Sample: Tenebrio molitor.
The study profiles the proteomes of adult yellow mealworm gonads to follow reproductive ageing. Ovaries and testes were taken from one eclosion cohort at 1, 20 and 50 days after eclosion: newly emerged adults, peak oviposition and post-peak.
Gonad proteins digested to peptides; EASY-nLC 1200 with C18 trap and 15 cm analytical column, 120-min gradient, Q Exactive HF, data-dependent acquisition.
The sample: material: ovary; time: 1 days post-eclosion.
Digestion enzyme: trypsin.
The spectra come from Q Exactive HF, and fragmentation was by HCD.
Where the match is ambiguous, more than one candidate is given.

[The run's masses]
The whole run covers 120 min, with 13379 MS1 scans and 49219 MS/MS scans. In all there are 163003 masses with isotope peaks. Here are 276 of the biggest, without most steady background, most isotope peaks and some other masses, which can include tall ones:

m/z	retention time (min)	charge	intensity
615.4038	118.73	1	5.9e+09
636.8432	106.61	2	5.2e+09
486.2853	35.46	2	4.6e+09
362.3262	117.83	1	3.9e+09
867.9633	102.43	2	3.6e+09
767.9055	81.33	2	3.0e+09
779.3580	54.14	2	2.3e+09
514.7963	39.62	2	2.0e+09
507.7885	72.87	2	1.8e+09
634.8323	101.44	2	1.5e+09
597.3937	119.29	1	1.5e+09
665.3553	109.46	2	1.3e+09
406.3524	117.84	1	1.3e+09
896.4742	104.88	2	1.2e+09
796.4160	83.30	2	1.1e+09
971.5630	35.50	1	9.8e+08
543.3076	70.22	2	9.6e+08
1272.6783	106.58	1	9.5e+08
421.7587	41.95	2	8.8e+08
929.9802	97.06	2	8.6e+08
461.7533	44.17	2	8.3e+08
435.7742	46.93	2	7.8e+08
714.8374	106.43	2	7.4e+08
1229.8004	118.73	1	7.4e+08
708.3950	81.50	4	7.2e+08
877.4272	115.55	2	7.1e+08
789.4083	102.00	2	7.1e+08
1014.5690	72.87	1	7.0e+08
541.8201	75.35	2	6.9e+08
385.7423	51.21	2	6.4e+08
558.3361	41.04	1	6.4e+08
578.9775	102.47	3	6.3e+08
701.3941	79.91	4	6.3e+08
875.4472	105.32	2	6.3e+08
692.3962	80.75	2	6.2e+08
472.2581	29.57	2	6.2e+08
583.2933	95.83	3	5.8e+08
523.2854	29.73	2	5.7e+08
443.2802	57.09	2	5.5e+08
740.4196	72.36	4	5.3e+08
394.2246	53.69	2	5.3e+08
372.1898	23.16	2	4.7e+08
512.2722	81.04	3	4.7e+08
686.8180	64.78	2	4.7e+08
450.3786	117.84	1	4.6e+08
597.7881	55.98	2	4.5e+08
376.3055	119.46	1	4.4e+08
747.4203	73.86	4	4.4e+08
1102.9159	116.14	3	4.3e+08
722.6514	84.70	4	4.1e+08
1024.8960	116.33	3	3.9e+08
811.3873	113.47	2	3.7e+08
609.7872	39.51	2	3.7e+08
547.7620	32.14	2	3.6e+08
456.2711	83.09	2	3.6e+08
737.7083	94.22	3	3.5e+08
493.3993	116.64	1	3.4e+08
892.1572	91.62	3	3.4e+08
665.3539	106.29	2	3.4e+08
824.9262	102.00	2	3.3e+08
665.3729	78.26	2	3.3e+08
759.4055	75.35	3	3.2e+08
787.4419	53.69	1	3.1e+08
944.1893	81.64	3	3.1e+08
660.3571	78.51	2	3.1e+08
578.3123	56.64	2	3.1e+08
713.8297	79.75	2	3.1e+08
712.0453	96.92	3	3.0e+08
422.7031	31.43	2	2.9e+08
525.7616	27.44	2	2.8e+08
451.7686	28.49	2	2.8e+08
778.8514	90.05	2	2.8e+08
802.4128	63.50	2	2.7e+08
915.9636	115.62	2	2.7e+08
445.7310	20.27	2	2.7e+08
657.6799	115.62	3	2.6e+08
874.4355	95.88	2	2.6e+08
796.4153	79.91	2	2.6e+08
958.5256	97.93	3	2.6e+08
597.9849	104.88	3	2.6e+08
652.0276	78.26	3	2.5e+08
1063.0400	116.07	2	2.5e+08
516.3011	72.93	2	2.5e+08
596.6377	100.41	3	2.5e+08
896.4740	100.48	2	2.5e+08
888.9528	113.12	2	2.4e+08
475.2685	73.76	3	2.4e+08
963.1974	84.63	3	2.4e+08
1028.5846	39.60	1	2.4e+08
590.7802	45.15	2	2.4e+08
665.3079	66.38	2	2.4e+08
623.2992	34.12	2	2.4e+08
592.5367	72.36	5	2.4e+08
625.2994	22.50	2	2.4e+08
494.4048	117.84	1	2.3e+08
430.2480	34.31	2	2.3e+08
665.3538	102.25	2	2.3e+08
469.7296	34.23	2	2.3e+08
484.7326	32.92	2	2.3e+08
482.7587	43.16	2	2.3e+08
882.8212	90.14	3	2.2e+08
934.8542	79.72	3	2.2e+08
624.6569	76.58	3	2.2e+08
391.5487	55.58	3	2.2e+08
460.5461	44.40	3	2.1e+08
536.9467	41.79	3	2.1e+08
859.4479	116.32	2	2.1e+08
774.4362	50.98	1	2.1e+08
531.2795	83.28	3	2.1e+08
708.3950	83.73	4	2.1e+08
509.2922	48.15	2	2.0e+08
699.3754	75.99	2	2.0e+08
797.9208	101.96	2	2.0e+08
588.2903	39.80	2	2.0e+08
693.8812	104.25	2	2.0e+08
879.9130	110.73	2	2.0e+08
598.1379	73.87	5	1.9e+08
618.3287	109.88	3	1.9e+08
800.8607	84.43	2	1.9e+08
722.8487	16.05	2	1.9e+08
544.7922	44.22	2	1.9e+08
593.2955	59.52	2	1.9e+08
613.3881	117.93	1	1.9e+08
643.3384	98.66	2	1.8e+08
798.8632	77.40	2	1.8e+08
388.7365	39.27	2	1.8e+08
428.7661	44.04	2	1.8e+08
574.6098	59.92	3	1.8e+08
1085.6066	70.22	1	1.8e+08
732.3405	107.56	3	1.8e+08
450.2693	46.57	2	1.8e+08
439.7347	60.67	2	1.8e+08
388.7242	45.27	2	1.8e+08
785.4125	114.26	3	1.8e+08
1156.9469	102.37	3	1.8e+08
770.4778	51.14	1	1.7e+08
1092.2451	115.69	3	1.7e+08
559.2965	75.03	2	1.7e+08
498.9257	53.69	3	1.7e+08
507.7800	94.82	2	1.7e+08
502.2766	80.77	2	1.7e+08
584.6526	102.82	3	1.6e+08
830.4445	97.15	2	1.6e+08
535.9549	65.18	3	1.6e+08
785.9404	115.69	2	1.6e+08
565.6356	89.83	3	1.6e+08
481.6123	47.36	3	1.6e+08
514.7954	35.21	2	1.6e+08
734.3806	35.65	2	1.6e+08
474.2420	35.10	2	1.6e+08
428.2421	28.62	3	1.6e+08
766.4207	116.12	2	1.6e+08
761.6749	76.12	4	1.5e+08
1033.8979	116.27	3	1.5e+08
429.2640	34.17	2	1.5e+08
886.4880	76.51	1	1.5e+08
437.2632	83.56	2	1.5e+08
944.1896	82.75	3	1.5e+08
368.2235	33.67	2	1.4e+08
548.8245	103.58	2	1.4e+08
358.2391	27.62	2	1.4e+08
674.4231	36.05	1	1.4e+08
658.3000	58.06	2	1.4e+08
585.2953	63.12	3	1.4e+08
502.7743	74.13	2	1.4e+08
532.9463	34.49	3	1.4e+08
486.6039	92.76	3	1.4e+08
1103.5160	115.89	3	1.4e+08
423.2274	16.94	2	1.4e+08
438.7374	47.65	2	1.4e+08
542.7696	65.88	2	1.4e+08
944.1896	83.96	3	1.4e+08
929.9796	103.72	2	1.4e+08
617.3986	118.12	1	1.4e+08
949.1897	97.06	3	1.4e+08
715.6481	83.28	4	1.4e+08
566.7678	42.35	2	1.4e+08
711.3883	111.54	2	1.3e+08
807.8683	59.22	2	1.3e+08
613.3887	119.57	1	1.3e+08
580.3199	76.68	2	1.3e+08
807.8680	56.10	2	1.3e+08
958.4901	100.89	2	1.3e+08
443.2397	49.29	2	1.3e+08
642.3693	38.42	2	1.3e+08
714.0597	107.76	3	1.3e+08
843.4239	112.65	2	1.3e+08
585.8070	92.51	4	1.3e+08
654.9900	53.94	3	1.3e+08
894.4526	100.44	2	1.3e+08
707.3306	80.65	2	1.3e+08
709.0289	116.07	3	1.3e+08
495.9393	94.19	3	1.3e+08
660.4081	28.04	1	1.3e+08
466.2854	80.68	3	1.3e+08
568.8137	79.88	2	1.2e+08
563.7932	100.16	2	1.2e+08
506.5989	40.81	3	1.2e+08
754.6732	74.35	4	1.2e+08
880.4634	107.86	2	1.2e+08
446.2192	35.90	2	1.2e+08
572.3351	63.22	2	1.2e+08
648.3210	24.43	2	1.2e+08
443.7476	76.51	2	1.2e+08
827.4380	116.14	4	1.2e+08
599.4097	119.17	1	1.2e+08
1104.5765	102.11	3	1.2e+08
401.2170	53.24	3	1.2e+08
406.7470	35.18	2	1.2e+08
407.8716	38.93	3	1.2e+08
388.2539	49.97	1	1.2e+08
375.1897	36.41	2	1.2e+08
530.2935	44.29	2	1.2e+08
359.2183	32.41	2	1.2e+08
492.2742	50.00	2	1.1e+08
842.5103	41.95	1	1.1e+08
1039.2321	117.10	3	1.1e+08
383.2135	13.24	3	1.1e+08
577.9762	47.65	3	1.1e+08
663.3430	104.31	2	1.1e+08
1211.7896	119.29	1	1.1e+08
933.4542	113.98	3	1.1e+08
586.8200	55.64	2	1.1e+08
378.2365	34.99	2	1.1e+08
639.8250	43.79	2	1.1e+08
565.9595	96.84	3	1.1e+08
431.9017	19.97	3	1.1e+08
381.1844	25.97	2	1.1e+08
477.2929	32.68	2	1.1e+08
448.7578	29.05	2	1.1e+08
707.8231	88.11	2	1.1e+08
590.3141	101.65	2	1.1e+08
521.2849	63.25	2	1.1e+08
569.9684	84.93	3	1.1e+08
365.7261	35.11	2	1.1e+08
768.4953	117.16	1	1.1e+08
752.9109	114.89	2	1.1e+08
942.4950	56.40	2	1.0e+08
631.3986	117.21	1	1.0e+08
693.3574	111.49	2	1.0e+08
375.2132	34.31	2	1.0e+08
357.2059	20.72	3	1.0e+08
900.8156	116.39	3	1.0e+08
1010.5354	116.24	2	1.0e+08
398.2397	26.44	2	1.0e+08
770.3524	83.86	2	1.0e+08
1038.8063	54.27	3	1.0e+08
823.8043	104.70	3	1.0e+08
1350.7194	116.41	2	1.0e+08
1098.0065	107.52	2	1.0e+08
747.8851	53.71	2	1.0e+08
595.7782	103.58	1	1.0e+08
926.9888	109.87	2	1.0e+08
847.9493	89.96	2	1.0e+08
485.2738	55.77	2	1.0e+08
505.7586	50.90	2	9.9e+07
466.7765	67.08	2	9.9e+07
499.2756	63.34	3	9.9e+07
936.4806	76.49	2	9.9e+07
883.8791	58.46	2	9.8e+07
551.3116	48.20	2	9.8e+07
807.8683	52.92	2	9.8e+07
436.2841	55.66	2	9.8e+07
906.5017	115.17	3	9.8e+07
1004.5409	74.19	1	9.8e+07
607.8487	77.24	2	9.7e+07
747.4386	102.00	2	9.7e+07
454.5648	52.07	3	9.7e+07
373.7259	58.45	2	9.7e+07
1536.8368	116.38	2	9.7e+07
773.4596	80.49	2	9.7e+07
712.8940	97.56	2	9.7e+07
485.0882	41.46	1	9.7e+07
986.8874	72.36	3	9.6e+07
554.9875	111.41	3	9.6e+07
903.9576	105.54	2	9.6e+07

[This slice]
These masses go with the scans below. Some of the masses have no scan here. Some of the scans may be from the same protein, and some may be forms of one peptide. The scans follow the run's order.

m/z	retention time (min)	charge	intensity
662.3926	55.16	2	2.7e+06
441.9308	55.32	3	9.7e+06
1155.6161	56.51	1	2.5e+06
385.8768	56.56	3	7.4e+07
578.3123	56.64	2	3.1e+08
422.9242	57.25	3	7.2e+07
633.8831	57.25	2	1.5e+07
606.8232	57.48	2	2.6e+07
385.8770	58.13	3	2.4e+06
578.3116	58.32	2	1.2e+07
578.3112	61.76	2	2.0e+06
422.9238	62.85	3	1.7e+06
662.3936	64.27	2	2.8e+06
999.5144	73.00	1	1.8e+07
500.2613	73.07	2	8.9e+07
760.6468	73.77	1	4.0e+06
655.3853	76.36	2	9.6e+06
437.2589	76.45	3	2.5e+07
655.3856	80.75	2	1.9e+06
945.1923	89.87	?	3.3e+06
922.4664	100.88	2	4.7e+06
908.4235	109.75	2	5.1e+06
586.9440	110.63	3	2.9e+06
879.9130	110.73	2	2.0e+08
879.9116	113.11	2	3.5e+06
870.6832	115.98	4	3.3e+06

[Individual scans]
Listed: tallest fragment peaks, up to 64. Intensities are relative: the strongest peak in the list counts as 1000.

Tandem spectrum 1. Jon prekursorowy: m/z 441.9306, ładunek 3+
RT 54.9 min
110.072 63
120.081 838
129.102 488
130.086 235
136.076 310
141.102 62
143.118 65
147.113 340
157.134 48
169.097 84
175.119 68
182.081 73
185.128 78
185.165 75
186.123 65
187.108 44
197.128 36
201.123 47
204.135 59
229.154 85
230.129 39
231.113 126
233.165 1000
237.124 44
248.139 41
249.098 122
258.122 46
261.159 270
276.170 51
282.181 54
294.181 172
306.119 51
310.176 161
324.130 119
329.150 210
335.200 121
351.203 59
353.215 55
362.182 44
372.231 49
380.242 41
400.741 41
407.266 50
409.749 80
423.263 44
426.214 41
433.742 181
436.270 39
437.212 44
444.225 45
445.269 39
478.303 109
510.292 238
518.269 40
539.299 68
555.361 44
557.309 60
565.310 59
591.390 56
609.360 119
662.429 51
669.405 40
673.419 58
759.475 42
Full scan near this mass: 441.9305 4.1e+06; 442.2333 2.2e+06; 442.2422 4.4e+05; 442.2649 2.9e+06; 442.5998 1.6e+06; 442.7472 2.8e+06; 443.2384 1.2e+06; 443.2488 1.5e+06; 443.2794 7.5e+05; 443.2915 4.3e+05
Possible sequences:
1. EH[+57.0215]LKPAIALFK (confidence 0.40)
2. [+57.0215]-EHLKPAIALFK (confidence 0.20)
3. E[+57.0215]HLKPAIALFK (confidence 0.15)
4. something unlisted (confidence 0.25)
Localization is not certain.
Protein: Uncharacterized protein (GEV33_014427, A0A8J6H608), if the peptide is right
Peak annotations (first sequence):
Imm-H: 110.072
Imm-F: 120.081
y1-H2O: 129.102
y1-NH3: 130.086
y1: 147.113
y3++: 204.135
y2-H2O: 276.170
internal PAI: 282.181
y2: 294.181
b2-H2O: 306.119
b2: 324.130
y7++: 380.242
y3: 407.266
internal H[+57.0215]LK: 436.270
b3: 437.212
y4: 478.303
b4: 565.310
y5: 591.390
y6: 662.429
y7: 759.475

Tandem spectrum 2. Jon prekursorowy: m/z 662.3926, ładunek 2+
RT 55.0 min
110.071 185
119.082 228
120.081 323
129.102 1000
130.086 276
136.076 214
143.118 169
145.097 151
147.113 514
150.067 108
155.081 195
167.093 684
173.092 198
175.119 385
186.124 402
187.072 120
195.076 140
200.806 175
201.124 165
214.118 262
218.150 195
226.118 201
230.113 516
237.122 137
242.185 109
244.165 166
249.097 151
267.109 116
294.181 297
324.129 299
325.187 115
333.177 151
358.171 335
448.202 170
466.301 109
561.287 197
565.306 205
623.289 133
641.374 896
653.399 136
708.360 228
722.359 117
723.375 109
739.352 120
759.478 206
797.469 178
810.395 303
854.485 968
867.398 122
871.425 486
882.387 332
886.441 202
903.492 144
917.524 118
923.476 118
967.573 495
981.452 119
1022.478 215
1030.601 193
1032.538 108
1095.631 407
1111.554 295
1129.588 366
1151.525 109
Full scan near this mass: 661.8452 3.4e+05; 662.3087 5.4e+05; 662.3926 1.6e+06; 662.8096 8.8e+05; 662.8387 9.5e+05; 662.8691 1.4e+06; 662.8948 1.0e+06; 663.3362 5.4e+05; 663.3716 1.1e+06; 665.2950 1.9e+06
Possible sequences:
1. [+57.0215]-EHLKPAIALFK (confidence 0.50)
2. EHLK[+57.0215]PAIALFK (confidence 0.10)
3. E[+57.0215]HLKPAIALFK (confidence 0.10)
4. EH[+57.0215]LKPAIALFK (confidence 0.10)
5. something unlisted (confidence 0.20)
Localization is not certain.
Protein: Uncharacterized protein (GEV33_014427, A0A8J6H608), if the peptide is right
Peak annotations (first sequence):
Imm-H: 110.071
Imm-F: 120.081
y1-H2O: 129.102
y1-NH3: 130.086
y1: 147.113
b1: 187.072
y2: 294.181
b2: 324.129
b4: 565.306
y7: 759.478
b8: 917.524
b9: 1030.601

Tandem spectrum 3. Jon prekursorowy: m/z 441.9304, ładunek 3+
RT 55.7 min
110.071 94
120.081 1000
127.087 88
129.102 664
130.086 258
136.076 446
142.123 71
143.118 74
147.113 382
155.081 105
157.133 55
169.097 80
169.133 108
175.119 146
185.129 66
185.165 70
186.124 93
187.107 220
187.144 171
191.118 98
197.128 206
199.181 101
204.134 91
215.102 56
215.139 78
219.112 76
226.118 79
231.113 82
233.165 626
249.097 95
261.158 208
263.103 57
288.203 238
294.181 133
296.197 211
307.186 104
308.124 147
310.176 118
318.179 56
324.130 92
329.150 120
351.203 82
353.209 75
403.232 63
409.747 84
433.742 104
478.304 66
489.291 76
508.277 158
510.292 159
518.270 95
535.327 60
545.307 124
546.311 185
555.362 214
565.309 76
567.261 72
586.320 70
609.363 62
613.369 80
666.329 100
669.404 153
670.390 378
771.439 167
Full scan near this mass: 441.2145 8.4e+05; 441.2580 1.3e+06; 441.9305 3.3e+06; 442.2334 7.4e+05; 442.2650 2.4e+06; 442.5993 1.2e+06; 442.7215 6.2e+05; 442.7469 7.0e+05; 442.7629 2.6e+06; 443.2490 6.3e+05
Possible sequences:
1. EH[+57.0215]LKPAIALFK (confidence 0.40)
2. [+57.0215]-EHLKPAIALFK (confidence 0.15)
3. E[+57.0215]HLKPAIALFK (confidence 0.15)
4. something unlisted (confidence 0.30)
Localization is not certain.
Protein: Uncharacterized protein (GEV33_014427, A0A8J6H608), if the peptide is right
Peak annotations (first sequence):
Imm-H: 110.071
Imm-F: 120.081
y1-H2O: 129.102
y1-NH3: 130.086
y1: 147.113
y3++: 204.134
b3++: 219.112
y2: 294.181
y5++: 296.197
b2: 324.130
y4: 478.304
b4: 565.309
internal PAIALF: 613.369

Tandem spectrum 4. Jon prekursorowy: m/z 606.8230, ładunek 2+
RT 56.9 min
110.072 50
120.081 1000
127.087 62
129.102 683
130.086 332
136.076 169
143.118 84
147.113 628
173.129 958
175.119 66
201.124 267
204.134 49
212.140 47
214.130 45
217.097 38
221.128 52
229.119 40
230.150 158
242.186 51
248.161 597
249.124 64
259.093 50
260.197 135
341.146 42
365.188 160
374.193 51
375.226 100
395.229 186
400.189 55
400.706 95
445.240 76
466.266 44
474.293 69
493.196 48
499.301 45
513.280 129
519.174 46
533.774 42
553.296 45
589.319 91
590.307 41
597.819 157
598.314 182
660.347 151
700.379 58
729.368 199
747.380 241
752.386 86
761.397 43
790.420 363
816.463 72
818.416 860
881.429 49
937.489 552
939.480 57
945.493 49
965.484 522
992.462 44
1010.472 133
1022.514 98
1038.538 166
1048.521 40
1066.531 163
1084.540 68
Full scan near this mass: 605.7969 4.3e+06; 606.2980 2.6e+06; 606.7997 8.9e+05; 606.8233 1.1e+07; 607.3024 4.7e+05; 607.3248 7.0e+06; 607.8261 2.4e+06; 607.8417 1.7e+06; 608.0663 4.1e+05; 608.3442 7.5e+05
Possible sequences:
1. RGE[+57.0215]IFSAFTK (confidence 0.45)
2. [+57.0215]-RGEIFSAFTK (confidence 0.20)
3. something unlisted (confidence 0.35)
Localization is not certain.
Protein: Uncharacterized protein (GEV33_014427, A0A8J6H608), if the peptide is right
Peak annotations (first sequence):
Imm-F: 120.081
y1-H2O: 129.102
y1-NH3: 130.086
y1: 147.113
b2: 214.130
internal FT-CO: 221.128
y2-H2O: 230.150
y2: 248.161
internal FT: 249.124
b6-H2O++: 365.188
b6++: 374.193
y3: 395.229
b7-H2O++: 400.706
y4: 466.266
b4: 513.280
b9++: 533.774
y5: 553.296
precursor-H2O++: 597.819
precursor-NH3++: 598.314
b5: 660.347
b6-H2O: 729.368
b6: 747.380
a7: 790.420
b7: 818.416
a8: 937.489
b8: 965.484
a9: 1038.538
b9-H2O: 1048.521
b9: 1066.531

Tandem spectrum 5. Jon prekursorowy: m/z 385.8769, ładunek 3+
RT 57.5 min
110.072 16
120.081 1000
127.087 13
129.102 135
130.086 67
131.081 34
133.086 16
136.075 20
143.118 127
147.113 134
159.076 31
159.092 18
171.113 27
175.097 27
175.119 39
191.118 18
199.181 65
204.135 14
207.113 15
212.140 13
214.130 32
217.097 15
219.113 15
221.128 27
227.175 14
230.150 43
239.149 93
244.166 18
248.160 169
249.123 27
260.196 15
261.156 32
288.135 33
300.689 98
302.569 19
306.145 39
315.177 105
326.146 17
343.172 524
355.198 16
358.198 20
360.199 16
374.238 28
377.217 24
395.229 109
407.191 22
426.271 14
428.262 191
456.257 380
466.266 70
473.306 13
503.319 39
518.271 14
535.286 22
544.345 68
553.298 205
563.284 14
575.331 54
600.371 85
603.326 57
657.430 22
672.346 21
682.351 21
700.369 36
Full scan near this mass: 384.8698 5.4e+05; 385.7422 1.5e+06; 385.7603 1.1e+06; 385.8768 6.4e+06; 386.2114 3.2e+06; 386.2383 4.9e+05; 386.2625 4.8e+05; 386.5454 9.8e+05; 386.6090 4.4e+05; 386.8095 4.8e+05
Possible sequences:
1. RGEIFSAFTK (confidence 0.99)
Protein: Uncharacterized protein (GEV33_014427, A0A8J6H608)
Peak annotations:
Imm-F: 120.081
y1-H2O: 129.102
y1-NH3: 130.086
internal SA-CO: 131.081
y1: 147.113
internal SA: 159.076
internal AF-CO: 191.118
b2: 214.130
internal AF: 219.113
internal FT-CO: 221.128
y2-H2O: 230.150
y2: 248.160
internal FT: 249.123
internal FSA-H2O: 288.135
internal FSA: 306.145
a3: 315.177
b3-NH3: 326.146
b3: 343.172
y3-H2O: 377.217
y3: 395.229
internal SAFT: 407.191
a4: 428.262
b4: 456.257
y4: 466.266
y5-H2O: 535.286
y5: 553.298
a5: 575.331
b5: 603.326
b6-H2O: 672.346
y6-H2O: 682.351
y6: 700.369

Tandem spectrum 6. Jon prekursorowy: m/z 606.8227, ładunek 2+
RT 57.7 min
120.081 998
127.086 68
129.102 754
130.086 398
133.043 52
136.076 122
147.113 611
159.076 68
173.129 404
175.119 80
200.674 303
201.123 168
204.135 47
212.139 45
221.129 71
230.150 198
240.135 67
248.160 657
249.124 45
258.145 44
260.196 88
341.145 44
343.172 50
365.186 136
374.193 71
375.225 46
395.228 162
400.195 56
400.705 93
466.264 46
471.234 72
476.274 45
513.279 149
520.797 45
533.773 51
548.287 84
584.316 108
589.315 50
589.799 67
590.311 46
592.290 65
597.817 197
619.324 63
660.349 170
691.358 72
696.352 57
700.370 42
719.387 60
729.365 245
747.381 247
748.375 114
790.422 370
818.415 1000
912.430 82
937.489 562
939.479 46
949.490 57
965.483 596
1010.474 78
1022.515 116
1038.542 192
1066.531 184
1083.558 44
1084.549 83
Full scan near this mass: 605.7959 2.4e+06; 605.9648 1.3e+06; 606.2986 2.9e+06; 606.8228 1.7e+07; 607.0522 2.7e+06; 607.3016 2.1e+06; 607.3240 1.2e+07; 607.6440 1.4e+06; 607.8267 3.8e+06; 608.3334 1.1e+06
Possible sequences:
1. RGE[+57.0215]IFSAFTK (confidence 0.40)
2. [+57.0215]-RGEIFSAFTK (confidence 0.15)
3. something unlisted (confidence 0.45)
Localization is not certain.
Protein: Uncharacterized protein (GEV33_014427, A0A8J6H608), if the peptide is right
Peak annotations (first sequence):
Imm-F: 120.081
y1-H2O: 129.102
y1-NH3: 130.086
y1: 147.113
internal SA: 159.076
internal FT-CO: 221.129
y2-H2O: 230.150
y2: 248.160
internal FT: 249.124
b6-H2O++: 365.186
b6++: 374.193
y3: 395.228
b3: 400.195
b7-H2O++: 400.705
y4: 466.264
b4: 513.279
b9++: 533.773
precursor-H2O++: 597.817
b5: 660.349
y6: 700.370
a6: 719.387
b6-H2O: 729.365
b6: 747.381
a7: 790.422
b7: 818.415
a8: 937.489
b8: 965.483
a9: 1038.542
b9: 1066.531

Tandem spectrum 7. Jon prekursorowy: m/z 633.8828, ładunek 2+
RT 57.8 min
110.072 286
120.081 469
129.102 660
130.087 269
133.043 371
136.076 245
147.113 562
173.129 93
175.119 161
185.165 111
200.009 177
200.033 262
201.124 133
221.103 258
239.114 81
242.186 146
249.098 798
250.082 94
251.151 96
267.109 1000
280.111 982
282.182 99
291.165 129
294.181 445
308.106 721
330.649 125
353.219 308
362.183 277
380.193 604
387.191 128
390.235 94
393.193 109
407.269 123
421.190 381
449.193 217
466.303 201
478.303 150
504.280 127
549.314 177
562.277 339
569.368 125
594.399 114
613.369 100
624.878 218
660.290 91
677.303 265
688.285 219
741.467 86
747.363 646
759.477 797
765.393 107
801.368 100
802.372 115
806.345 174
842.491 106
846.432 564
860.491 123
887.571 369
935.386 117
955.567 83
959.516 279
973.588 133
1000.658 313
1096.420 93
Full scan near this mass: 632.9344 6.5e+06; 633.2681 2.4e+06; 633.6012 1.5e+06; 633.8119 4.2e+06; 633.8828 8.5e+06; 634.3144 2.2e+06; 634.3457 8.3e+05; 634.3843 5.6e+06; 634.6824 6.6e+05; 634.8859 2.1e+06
Possible sequences:
1. EHLKPAIALFK (confidence 0.99)
Protein: Uncharacterized protein (GEV33_014427, A0A8J6H608)
Peak annotations:
Imm-H: 110.072
Imm-F: 120.081
y1-H2O: 129.102
y1-NH3: 130.087
y1: 147.113
a2: 239.114
internal LK: 242.186
b2-H2O: 249.098
internal HL: 251.151
b2: 267.109
internal PAI: 282.182
y2: 294.181
internal PAIA: 353.219
b3-H2O: 362.183
b3: 380.193
y3-NH3: 390.235
y3: 407.269
internal PAIAL: 466.303
y4: 478.303
internal PAIALF: 613.369
precursor-H2O++: 624.878
y7: 759.477
b8-H2O: 842.491
b8: 860.491
y8: 887.571
b9-H2O: 955.567
b9: 973.588
y9: 1000.658

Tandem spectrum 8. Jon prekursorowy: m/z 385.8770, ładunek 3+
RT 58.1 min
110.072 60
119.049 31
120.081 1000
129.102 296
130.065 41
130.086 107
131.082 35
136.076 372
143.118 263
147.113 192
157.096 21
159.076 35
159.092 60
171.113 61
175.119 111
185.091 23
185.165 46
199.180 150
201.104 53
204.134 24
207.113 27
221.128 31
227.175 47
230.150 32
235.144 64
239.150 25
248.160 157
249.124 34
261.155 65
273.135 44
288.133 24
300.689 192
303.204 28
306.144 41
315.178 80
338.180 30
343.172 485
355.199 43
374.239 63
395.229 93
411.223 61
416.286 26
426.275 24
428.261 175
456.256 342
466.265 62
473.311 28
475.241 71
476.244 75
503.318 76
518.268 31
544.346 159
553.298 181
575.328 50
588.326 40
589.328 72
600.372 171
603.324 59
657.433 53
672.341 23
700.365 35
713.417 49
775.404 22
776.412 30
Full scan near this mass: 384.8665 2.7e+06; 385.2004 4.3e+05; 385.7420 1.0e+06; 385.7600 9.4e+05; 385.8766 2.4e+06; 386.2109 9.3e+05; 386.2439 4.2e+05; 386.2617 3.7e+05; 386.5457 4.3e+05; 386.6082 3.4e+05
Same precursor as scan 5. The peaks in common include that scan's b4, b5, y1, y2, y3, y4, y5 and y6.
Possible sequences:
1. RGEIFSAFTK (confidence 0.99)
Protein: Uncharacterized protein (GEV33_014427, A0A8J6H608)
Peak annotations:
Imm-F: 120.081
y1-H2O: 129.102
y1-NH3: 130.086
internal SA-CO: 131.082
y1: 147.113
internal SA: 159.076
internal FT-CO: 221.128
y2-H2O: 230.150
y2: 248.160
internal FT: 249.124
internal FSA-H2O: 288.133
internal FSA: 306.144
a3: 315.178
b3: 343.172
y3: 395.229
a4: 428.261
b4: 456.256
y4: 466.265
y5: 553.298
a5: 575.328
b5: 603.324
b6-H2O: 672.341
y6: 700.365

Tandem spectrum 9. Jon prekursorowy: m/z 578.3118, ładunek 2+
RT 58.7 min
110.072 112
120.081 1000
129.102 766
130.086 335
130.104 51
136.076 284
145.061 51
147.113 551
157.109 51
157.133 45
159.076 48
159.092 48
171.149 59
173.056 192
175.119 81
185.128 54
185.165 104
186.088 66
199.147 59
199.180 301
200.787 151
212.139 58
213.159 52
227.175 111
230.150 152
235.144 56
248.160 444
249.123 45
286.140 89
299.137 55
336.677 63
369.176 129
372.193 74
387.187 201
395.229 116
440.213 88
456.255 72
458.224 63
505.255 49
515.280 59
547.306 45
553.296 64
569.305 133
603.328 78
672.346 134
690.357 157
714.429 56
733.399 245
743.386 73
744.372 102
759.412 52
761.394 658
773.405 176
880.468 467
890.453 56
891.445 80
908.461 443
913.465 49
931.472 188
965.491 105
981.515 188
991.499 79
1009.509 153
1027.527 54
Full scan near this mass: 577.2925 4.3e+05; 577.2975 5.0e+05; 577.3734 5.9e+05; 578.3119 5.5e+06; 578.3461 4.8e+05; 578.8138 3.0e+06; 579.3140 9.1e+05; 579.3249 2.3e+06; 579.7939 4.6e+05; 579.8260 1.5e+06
Same neutral mass as scan 8, in a different charge state. Shared peaks include scan 8's b4, b5, y1, y2, y3 and y5.
Possible sequences:
1. RGEIFSAFTK (confidence 0.99)
Protein: Uncharacterized protein (GEV33_014427, A0A8J6H608)
Peak annotations:
Imm-F: 120.081
y1-H2O: 129.102
y1-NH3: 130.086
y1-H2O isotope: 130.104
y1: 147.113
internal SA: 159.076
y2-H2O: 230.150
y2: 248.160
internal FT: 249.123
b6-H2O++: 336.677
b7-H2O++: 372.193
y3: 395.229
b4: 456.255
b9++: 505.255
y5: 553.296
precursor-H2O++: 569.305
b5: 603.328
b6-H2O: 672.346
b6: 690.357
a7: 733.399
b7-H2O: 743.386
b7-NH3: 744.372
b7: 761.394
a8: 880.468
b8-H2O: 890.453
b8: 908.461
a9: 981.515
b9-H2O: 991.499
b9: 1009.509

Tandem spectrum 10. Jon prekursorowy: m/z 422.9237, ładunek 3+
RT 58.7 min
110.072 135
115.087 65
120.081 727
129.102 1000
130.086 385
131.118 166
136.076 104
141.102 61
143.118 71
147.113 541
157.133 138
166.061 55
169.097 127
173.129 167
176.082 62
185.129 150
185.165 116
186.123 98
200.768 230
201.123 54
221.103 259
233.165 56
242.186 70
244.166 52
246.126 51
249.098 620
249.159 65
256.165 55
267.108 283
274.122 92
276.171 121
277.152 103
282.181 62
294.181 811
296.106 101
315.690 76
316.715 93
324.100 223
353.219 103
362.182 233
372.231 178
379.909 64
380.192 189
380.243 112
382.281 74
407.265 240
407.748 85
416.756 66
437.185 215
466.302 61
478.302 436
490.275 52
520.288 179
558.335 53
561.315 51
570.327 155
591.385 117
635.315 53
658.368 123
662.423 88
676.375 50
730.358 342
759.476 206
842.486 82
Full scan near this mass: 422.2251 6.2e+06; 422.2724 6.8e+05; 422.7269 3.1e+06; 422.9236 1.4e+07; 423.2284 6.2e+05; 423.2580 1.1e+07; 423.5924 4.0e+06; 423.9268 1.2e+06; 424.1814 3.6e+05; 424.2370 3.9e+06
The same neutral mass as scan 7, in a different charge state. The peaks in common include that scan's b2, b3, y1, y2, y3, y4 and y7.
Possible sequences:
1. EHLKPAIALFK (confidence 0.99)
Protein: Uncharacterized protein (GEV33_014427, A0A8J6H608)
Peak annotations:
Imm-H: 110.072
Imm-F: 120.081
y1-H2O: 129.102
y1-NH3: 130.086
internal PA-CO: 141.102
y1: 147.113
internal AI-CO: 157.133
internal PA: 169.097
internal AI: 185.129
internal LK: 242.186
b2-H2O: 249.098
internal AIA: 256.165
b2: 267.108
y2-H2O: 276.171
y2-NH3: 277.152
internal PAI: 282.181
y2: 294.181
internal PAIA: 353.219
b3-H2O: 362.182
y10+++: 379.909
b3: 380.192
y7++: 380.243
y3: 407.265
internal PAIAL: 466.302
y4: 478.302
b4-H2O: 490.275
y5: 591.385
b6-H2O: 658.368
y6: 662.423
b6: 676.375
y7: 759.476
b8-H2O: 842.486

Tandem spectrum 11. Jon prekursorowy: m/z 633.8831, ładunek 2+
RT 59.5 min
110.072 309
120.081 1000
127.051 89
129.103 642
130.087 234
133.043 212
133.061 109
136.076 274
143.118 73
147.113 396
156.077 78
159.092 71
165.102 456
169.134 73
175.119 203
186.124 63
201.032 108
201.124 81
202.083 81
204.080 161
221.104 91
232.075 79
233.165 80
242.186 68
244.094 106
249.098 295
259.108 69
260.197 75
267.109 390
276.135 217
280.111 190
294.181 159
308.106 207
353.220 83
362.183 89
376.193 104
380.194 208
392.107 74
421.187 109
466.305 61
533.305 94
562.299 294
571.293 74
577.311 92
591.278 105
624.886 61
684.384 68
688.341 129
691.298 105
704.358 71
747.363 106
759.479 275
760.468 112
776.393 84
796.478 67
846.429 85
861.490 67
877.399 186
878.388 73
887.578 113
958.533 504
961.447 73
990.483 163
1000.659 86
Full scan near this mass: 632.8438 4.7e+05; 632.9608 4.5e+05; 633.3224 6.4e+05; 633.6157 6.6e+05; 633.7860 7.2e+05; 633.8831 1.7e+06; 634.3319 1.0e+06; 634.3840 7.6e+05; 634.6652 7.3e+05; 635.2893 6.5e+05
The same precursor as scan 7, but 2 min later. Shared peaks include scan 7's b2, b3, y1, y2, y7, y8 and y9.
Possible sequences:
1. EHLKPAIALFK (confidence 0.99)
Protein: Uncharacterized protein (GEV33_014427, A0A8J6H608)
Peak annotations:
Imm-H: 110.072
Imm-F: 120.081
y1-H2O: 129.103
y1-NH3: 130.087
y1: 147.113
b2-H2O: 249.098
b2: 267.109
y2: 294.181
internal PAIA: 353.220
b3-H2O: 362.183
b3: 380.194
internal PAIAL: 466.305
y7: 759.479
y8: 887.578
y9: 1000.659

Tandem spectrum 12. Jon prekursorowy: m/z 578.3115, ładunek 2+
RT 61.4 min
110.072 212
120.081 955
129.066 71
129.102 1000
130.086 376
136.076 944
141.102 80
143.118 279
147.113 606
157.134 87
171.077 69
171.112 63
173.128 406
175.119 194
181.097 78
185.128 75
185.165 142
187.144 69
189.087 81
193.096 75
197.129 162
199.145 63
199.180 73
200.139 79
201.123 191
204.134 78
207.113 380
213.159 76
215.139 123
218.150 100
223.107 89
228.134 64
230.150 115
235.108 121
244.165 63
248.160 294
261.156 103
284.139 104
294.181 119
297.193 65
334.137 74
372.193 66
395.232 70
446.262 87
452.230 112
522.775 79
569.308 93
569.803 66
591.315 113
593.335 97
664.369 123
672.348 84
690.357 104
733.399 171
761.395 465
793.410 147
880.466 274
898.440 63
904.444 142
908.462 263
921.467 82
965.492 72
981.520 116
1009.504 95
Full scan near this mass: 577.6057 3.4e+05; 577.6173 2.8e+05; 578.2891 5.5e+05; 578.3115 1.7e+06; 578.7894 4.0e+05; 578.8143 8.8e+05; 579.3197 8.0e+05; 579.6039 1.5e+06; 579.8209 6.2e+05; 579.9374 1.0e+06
Same neutral mass as scan 5, in a different charge state, but 4 min later. The peaks in common include that scan's y1, y2 and y3.
Possible sequences:
1. RGEIFSAFTK (confidence 0.90)
Protein: Uncharacterized protein (GEV33_014427, A0A8J6H608)
Peak annotations:
Imm-F: 120.081
y1-H2O: 129.102
y1-NH3: 130.086
y1: 147.113
y2-H2O: 230.150
y2: 248.160
b7-H2O++: 372.193
y3: 395.232
precursor-H2O++: 569.308
precursor-NH3++: 569.803
b6-H2O: 672.348
b6: 690.357
a7: 733.399
b7: 761.395
a8: 880.466
b8: 908.462
a9: 981.520
b9: 1009.504
Looks chimeric with: AYQEAFDIAK/2 at m/z 578.29, with y2 218.150, b2 235.108, y4 446.262, y6 664.369, y7 793.410, y8 921.467

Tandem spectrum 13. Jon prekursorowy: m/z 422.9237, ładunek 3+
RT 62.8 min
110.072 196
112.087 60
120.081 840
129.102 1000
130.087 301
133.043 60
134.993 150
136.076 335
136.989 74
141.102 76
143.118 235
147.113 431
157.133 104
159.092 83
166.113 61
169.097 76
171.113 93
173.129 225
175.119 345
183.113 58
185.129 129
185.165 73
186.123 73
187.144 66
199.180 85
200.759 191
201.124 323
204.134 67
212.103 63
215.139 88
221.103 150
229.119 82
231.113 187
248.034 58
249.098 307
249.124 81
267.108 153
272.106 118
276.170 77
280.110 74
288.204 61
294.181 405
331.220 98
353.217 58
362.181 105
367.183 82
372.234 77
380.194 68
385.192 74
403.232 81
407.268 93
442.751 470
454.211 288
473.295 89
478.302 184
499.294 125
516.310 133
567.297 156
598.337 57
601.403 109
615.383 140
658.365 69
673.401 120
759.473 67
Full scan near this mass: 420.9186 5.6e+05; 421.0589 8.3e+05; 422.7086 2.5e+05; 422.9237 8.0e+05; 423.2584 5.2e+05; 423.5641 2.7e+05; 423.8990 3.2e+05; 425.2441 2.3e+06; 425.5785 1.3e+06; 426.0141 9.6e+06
Same precursor as scan 10, but 4 min later. Shared peaks include scan 10's b2, b3, y1, y2, y3, y4 and y7.
Possible sequences:
1. EHLKPAIALFK (confidence 0.99)
Protein: Uncharacterized protein (GEV33_014427, A0A8J6H608)
Peak annotations:
Imm-H: 110.072
Imm-F: 120.081
y1-H2O: 129.102
y1-NH3: 130.087
y1: 147.113
y3++: 204.134
b2-H2O: 249.098
b2: 267.108
y2-H2O: 276.170
y2: 294.181
internal PAIA: 353.217
b3-H2O: 362.181
b3: 380.194
y3: 407.268
y4: 478.302
b6-H2O: 658.365
y7: 759.473

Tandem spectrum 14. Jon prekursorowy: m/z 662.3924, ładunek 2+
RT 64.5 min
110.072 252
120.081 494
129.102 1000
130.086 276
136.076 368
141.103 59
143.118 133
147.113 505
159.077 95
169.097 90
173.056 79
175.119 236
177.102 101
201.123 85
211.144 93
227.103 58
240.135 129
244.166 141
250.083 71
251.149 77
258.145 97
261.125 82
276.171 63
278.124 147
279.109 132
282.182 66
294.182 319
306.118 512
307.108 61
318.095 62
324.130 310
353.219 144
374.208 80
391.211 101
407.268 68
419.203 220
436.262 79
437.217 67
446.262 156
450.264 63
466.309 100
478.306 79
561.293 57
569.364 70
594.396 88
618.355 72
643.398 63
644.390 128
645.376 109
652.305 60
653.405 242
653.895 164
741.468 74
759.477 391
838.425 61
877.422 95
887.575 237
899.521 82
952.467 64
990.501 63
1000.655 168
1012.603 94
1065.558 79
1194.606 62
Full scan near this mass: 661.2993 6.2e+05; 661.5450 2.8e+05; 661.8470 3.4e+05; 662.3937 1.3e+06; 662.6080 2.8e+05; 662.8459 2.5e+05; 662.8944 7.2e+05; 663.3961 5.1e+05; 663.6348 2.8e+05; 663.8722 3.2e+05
Against scan 11, this peptide measures about 57.02 Da heavier. Shared peaks include scan 11's y1, y2, y7, y8 and y9. Shifted by that mass: scan 11's b2 to 324.130, b3 to 437.217.
Possible sequences:
1. [+57.0215]-EHLKPAIALFK (confidence 0.60)
2. E[+57.0215]HLKPAIALFK (confidence 0.20)
3. EH[+57.0215]LKPAIALFK (confidence 0.05)
Localization is not certain.
Protein: Uncharacterized protein (GEV33_014427, A0A8J6H608)
Peak annotations (first sequence):
Imm-H: 110.072
Imm-F: 120.081
y1-H2O: 129.102
y1-NH3: 130.086
internal PA-CO: 141.103
y1: 147.113
a1: 159.077
internal PA: 169.097
internal HL: 251.149
y2-H2O: 276.171
internal PAI: 282.182
y2: 294.182
b2-H2O: 306.118
b2: 324.130
internal PAIA: 353.219
y3: 407.268
b3-H2O: 419.203
b3: 437.217
b8-H2O++: 450.264
y4: 478.306
y10++: 569.364
y7: 759.477
y8: 887.575
b8-H2O: 899.521
y9: 1000.655
b9-H2O: 1012.603

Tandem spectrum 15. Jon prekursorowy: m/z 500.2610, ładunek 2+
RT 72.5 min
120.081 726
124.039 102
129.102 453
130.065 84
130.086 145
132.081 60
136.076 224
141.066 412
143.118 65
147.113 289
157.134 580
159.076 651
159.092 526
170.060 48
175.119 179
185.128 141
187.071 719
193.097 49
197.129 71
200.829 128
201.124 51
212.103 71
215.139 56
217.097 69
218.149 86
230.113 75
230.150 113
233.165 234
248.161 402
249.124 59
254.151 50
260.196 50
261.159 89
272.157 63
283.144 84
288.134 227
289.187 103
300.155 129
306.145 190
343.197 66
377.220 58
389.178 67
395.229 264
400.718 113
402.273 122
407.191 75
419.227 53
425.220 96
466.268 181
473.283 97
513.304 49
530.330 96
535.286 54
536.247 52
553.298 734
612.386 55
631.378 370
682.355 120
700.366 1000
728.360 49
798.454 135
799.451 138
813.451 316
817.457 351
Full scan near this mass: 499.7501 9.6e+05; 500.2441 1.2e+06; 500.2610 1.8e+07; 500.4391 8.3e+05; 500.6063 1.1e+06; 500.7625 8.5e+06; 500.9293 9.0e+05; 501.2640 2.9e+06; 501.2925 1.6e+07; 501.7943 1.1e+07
Compared with scan 12, the neutral mass is about 156.10 Da lighter. The peaks in common include that scan's y1, y2 and y3.
Possible sequences:
1. GEIFSAFTK (confidence 0.99)
Protein: Uncharacterized protein (GEV33_014427, A0A8J6H608)
Peak annotations:
Imm-F: 120.081
y1-H2O: 129.102
y1-NH3: 130.086
y1: 147.113
a2: 159.076
b2: 187.071
y2-H2O: 230.150
internal IF-CO: 233.165
y2: 248.161
internal FT: 249.124
internal IF: 261.159
a3: 272.157
internal FSA-H2O: 288.134
b3: 300.155
internal FSA: 306.145
y3-H2O: 377.220
y3: 395.229
internal SAFT: 407.191
internal IFSA: 419.227
y4: 466.268
y5-H2O: 535.286
y5: 553.298
y6-H2O: 682.355
y6: 700.366
y7: 813.451

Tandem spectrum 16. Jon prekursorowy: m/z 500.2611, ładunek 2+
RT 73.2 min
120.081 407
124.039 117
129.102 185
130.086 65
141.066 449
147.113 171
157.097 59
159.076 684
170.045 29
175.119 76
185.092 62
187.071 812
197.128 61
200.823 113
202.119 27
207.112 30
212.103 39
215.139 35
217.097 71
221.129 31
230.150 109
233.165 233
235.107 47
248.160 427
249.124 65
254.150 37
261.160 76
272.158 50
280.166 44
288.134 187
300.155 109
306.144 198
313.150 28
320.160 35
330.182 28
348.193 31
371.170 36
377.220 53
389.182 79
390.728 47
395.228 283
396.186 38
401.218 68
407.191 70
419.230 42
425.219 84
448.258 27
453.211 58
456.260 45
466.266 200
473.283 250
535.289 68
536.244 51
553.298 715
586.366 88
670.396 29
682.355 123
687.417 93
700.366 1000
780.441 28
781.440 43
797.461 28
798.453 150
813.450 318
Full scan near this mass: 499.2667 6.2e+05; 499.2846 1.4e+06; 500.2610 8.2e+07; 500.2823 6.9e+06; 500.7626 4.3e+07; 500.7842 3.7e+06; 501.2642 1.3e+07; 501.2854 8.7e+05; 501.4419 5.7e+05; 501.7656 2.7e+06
Same precursor as scan 15. The peaks in common include scan 15's b3, y1, y2, y3, y4, y5, y6 and y7.
Possible sequences:
1. GEIFSAFTK (confidence 0.99)
Protein: Uncharacterized protein (GEV33_014427, A0A8J6H608)
Peak annotations:
Imm-F: 120.081
y1-H2O: 129.102
y1-NH3: 130.086
y1: 147.113
a2: 159.076
b2: 187.071
internal FS-CO: 207.112
internal FS-H2O: 217.097
internal FT-CO: 221.129
y2-H2O: 230.150
internal IF-CO: 233.165
internal FS: 235.107
y2: 248.160
internal FT: 249.124
internal IF: 261.160
a3: 272.158
internal FSA-H2O: 288.134
b3: 300.155
internal FSA: 306.144
internal AFT: 320.160
internal IFS-H2O: 330.182
internal IFS: 348.193
y3-H2O: 377.220
y3: 395.228
internal SAFT: 407.191
internal IFSA: 419.230
y4-H2O: 448.258
internal FSAF: 453.211
y4: 466.266
y5-H2O: 535.289
y5: 553.298
y6-H2O: 682.355
y6: 700.366
y7: 813.450

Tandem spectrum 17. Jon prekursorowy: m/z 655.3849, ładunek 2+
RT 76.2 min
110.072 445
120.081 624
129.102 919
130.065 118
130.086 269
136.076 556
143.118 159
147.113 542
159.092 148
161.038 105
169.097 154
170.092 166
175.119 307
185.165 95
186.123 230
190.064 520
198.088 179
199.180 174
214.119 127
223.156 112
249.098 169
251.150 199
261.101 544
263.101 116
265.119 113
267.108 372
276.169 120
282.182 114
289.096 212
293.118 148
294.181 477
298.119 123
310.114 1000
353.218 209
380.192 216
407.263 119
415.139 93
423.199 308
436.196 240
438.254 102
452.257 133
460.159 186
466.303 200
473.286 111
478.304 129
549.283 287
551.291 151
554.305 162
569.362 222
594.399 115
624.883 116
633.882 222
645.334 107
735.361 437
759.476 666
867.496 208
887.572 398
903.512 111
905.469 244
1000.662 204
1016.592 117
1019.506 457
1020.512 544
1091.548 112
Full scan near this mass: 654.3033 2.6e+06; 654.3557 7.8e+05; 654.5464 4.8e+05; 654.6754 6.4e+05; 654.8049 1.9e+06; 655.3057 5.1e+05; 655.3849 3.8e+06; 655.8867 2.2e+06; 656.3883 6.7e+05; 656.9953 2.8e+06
Against scan 11, the neutral mass is about 43.00 Da heavier. Shared peaks include scan 11's y1, y2, y7, y8 and y9. Shifted by that mass: that scan's b2 to 310.114, b3 to 423.199.
Possible sequences:
1. [+43.0058]-EHLKPAIALFK (confidence 0.85)
2. something unlisted (confidence 0.15)
Protein: Uncharacterized protein (GEV33_014427, A0A8J6H608)
Peak annotations:
Imm-H: 110.072
Imm-F: 120.081
y1-H2O: 129.102
y1-NH3: 130.086
y1: 147.113
y2-H2O: 276.169
internal PAI: 282.182
y2: 294.181
b2: 310.114
internal PAIA: 353.218
y3: 407.263
b3: 423.199
b8++: 452.257
internal PAIAL: 466.303
y4: 478.304
b4: 551.291
y10++: 569.362
y7: 759.476
y8: 887.572
b8: 903.512
y9: 1000.662
b9: 1016.592

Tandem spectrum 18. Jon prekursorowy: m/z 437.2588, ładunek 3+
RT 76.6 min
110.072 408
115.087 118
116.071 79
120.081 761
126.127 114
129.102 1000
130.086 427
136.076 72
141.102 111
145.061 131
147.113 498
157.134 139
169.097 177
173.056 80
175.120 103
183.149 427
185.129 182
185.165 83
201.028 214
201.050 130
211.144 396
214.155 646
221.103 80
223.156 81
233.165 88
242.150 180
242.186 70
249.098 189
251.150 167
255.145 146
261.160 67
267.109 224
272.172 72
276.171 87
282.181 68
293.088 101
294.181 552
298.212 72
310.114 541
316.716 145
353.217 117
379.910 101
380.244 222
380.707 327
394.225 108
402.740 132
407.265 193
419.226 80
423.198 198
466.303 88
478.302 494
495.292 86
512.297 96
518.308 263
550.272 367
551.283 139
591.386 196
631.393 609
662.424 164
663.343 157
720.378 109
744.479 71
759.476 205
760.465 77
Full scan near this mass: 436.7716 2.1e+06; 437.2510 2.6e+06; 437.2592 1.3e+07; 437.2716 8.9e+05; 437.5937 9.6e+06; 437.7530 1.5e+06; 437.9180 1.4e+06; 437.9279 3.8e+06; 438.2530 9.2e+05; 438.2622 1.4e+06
Same neutral mass as scan 17, at another charge and at about the same time. Recurring here: scan 17's b2, b3, y1, y2, y3, y4 and y7.
Possible sequences:
1. [+43.0058]-EHLKPAIALFK (confidence 0.80)
2. something unlisted (confidence 0.20)
Protein: Uncharacterized protein (GEV33_014427, A0A8J6H608), if the peptide is right
Peak annotations:
Imm-H: 110.072
Imm-F: 120.081
y1-H2O: 129.102
y1-NH3: 130.086
a1: 145.061
y1: 147.113
b1: 173.056
y2-H2O: 276.171
internal PAI: 282.181
y2: 294.181
internal IAL: 298.212
b2: 310.114
internal PAIA: 353.217
y10+++: 379.910
y7++: 380.244
y3: 407.265
b3: 423.198
internal PAIAL: 466.303
y4: 478.302
y5: 591.386
y6: 662.424
y7: 759.476

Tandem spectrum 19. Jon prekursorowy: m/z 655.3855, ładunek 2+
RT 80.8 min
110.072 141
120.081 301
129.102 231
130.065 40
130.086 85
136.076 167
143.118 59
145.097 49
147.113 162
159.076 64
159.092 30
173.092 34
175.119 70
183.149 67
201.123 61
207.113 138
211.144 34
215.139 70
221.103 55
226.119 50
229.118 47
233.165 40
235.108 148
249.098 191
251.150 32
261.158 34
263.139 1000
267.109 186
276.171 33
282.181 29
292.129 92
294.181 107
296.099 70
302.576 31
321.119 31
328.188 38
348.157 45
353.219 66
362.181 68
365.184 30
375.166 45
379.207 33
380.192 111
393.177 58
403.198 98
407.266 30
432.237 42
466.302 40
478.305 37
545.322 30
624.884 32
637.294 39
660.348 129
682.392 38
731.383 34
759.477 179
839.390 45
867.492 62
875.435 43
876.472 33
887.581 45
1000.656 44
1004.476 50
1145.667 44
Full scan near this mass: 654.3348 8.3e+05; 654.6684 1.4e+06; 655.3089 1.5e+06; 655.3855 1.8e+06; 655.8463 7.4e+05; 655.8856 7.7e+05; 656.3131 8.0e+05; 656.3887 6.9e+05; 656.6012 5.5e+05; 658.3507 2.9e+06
Possible sequences:
1. EHLK[+43.0058]PAIALFK (confidence 0.40)
2. [+43.0058]-EHLKPAIALFK (confidence 0.05)
3. something unlisted (confidence 0.55)
Localization is not certain.
Protein: Uncharacterized protein (GEV33_014427, A0A8J6H608), if the peptide is right
Peak annotations (first sequence):
Imm-H: 110.072
Imm-F: 120.081
y1-H2O: 129.102
y1-NH3: 130.086
y1: 147.113
b2-H2O: 249.098
b2: 267.109
y2-H2O: 276.171
internal PAI: 282.181
y2: 294.181
internal PAIA: 353.219
b3-H2O: 362.181
b3: 380.192
y3: 407.266
internal PAIAL: 466.302
y4: 478.305
y7: 759.477

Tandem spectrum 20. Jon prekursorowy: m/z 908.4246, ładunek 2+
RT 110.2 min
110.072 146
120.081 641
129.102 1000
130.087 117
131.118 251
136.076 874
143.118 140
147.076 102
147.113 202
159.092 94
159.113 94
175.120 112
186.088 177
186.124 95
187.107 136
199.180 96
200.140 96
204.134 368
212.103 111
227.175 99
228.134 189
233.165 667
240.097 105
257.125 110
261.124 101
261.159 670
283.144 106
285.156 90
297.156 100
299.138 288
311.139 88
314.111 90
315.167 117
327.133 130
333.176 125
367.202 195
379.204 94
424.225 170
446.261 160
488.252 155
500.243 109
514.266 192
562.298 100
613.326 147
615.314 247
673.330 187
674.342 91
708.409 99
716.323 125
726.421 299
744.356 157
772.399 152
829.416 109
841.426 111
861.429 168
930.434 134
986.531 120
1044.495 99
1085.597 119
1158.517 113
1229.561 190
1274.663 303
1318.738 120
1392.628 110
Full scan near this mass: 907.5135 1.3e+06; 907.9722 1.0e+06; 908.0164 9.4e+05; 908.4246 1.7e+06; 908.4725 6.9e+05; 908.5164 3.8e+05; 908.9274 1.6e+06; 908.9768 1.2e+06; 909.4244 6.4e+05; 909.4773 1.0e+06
Possible sequences: none found

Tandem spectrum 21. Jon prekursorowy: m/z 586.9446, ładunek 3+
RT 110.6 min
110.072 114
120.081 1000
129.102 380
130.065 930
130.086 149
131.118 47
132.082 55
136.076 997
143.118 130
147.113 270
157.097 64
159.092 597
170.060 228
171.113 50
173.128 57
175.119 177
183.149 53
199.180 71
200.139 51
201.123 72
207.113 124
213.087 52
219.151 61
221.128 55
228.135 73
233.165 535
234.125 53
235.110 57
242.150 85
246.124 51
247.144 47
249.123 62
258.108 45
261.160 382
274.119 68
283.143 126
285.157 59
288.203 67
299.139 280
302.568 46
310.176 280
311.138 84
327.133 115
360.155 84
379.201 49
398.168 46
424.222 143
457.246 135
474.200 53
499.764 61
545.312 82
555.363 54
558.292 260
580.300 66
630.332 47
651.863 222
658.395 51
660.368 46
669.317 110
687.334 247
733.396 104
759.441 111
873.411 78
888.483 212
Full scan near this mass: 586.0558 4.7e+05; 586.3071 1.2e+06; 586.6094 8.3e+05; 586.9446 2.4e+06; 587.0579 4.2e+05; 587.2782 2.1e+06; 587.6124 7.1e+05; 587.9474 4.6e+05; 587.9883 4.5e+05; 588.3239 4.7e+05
Possible sequences:
1. LFYYANNWETFYK (confidence 0.99)
Protein: Uncharacterized protein (GEV33_014427, A0A8J6H608)
Peak annotations:
Imm-F: 120.081
y1-H2O: 129.102
y1-NH3: 130.086
Imm-Y: 136.076
y1: 147.113
Imm-W: 159.092
internal YA-CO: 207.113
internal TF-CO: 221.128
a2: 233.165
internal YA: 235.110
internal TF: 249.123
b2: 261.160
internal FY-CO: 283.143
internal YY-CO: 299.139
y2: 310.176
internal FY: 311.138
internal YY: 327.133
internal YYA: 398.168
b3: 424.222
y3: 457.246
internal FYY: 474.200
y4: 558.292
y5: 687.334
y6: 873.411

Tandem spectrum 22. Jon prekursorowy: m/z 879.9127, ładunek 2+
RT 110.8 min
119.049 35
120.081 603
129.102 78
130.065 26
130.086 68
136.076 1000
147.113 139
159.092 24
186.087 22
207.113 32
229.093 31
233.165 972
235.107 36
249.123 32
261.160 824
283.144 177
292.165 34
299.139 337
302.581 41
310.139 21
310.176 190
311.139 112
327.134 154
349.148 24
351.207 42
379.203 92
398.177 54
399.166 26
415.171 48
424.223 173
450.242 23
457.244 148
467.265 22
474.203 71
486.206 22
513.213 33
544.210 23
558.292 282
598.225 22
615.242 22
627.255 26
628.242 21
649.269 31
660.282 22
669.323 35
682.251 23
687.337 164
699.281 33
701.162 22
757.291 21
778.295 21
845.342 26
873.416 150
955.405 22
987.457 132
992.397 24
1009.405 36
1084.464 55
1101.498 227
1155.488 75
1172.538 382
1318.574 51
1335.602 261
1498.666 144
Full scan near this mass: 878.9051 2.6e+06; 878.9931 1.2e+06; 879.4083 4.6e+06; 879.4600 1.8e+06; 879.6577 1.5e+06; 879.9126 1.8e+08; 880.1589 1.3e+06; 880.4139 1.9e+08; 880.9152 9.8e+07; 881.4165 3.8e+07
Same neutral mass as scan 21, in a different charge state and at about the same time. The peaks in common include scan 21's b2, b3, y1, y2, y3, y4, y5 and y6.
Possible sequences:
1. LFYYANNWETFYK (confidence 0.99)
Protein: Uncharacterized protein (GEV33_014427, A0A8J6H608)
Peak annotations:
Imm-F: 120.081
y1-H2O: 129.102
y1-NH3: 130.086
Imm-Y: 136.076
y1: 147.113
Imm-W: 159.092
internal AN: 186.087
internal YA-CO: 207.113
internal NN: 229.093
a2: 233.165
internal YA: 235.107
internal TF: 249.123
b2: 261.160
internal FY-CO: 283.144
y2-H2O: 292.165
internal YY-CO: 299.139
y2: 310.176
internal FY: 311.139
internal YY: 327.134
internal YAN: 349.148
internal NNW: 415.171
b3: 424.223
y3: 457.244
internal FYY: 474.203
internal ANNW: 486.206
y4: 558.292
y5-H2O: 669.323
y5: 687.337
y6: 873.416
y7: 987.457
y8-NH3: 1084.464
y8: 1101.498
y9: 1172.538
y10-NH3: 1318.574
y10: 1335.602
y11: 1498.666

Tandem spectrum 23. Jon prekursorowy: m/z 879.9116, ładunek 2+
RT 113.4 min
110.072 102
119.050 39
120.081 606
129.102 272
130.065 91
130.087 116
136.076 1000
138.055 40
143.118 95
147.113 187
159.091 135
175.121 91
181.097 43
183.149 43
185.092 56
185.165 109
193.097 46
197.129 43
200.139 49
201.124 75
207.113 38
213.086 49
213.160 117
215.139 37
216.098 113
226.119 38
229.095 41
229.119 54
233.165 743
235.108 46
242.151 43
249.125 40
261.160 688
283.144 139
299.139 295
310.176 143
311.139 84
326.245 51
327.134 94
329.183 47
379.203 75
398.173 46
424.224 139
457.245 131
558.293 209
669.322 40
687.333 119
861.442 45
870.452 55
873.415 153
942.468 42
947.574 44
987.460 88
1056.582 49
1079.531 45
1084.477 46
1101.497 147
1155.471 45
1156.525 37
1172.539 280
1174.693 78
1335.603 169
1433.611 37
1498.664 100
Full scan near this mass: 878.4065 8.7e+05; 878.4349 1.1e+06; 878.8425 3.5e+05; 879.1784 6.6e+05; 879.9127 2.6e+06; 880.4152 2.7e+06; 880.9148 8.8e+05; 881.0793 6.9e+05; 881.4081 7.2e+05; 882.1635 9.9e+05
The same precursor as scan 22, but 3 min later. Recurring here: that scan's y4, y5, y6, y7, y8, y9, y10 and y11.
Possible sequences:
1. LFYYANNWETFYK (confidence 0.99)
Protein: Uncharacterized protein (GEV33_014427, A0A8J6H608)
Peak annotations:
Imm-F: 120.081
y1-H2O: 129.102
y1-NH3: 130.087
Imm-Y: 136.076
y1: 147.113
Imm-W: 159.091
internal YA-CO: 207.113
internal NN: 229.095
a2: 233.165
internal YA: 235.108
internal TF: 249.125
b2: 261.160
internal FY-CO: 283.144
internal YY-CO: 299.139
y2: 310.176
internal FY: 311.139
internal YY: 327.134
internal YYA: 398.173
b3: 424.224
y3: 457.245
y4: 558.293
y5-H2O: 669.322
y5: 687.333
y6: 873.415
y7: 987.460
y8-NH3: 1084.477
y8: 1101.497
y9: 1172.539
y10: 1335.603
y11: 1498.664

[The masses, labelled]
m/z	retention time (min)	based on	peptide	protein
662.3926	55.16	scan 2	[+57.0215]-EHLKPAIALFK (only a guess)	Uncharacterized protein (A0A8J6H608), if the peptide is right
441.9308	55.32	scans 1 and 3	EH[+57.0215]LKPAIALFK (only a guess)	Uncharacterized protein (A0A8J6H608), if the peptide is right
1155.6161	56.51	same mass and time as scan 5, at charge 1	RGEIFSAFTK	Uncharacterized protein (A0A8J6H608)
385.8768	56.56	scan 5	RGEIFSAFTK	Uncharacterized protein (A0A8J6H608)
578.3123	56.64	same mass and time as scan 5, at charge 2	RGEIFSAFTK	Uncharacterized protein (A0A8J6H608)
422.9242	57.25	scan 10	EHLKPAIALFK	Uncharacterized protein (A0A8J6H608)
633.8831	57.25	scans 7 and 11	EHLKPAIALFK	Uncharacterized protein (A0A8J6H608)
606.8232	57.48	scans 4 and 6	RGE[+57.0215]IFSAFTK (only a guess)	Uncharacterized protein (A0A8J6H608), if the peptide is right
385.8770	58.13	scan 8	RGEIFSAFTK	Uncharacterized protein (A0A8J6H608)
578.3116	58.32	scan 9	RGEIFSAFTK	Uncharacterized protein (A0A8J6H608)
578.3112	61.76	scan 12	RGEIFSAFTK	Uncharacterized protein (A0A8J6H608)
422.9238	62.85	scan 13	EHLKPAIALFK	Uncharacterized protein (A0A8J6H608)
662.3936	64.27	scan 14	[+57.0215]-EHLKPAIALFK (site uncertain)	Uncharacterized protein (A0A8J6H608)
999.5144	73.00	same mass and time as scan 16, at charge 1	GEIFSAFTK	Uncharacterized protein (A0A8J6H608)
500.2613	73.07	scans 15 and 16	GEIFSAFTK	Uncharacterized protein (A0A8J6H608)
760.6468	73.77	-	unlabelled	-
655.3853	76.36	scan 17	[+43.0058]-EHLKPAIALFK	Uncharacterized protein (A0A8J6H608)
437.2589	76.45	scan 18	[+43.0058]-EHLKPAIALFK (uncertain)	Uncharacterized protein (A0A8J6H608), if the peptide is right
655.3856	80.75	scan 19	EHLK[+43.0058]PAIALFK (only a guess)	Uncharacterized protein (A0A8J6H608), if the peptide is right
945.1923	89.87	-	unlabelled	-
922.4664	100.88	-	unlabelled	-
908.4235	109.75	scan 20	unlabelled	-
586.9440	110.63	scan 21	LFYYANNWETFYK	Uncharacterized protein (A0A8J6H608)
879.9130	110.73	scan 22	LFYYANNWETFYK	Uncharacterized protein (A0A8J6H608)
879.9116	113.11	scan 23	LFYYANNWETFYK	Uncharacterized protein (A0A8J6H608)
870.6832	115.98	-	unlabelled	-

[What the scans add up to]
- Scans 5, 7, 8, 9, 10, 11, 12, 13, 14, 15, 16, 17, 21, 22 and 23: 4 peptides of Uncharacterized protein (GEV33_014427, A0A8J6H608). These scans cover residues 87-120 of its 915 residues. Scans 1, 2, 3, 4, 6, 18 and 19 may belong here too.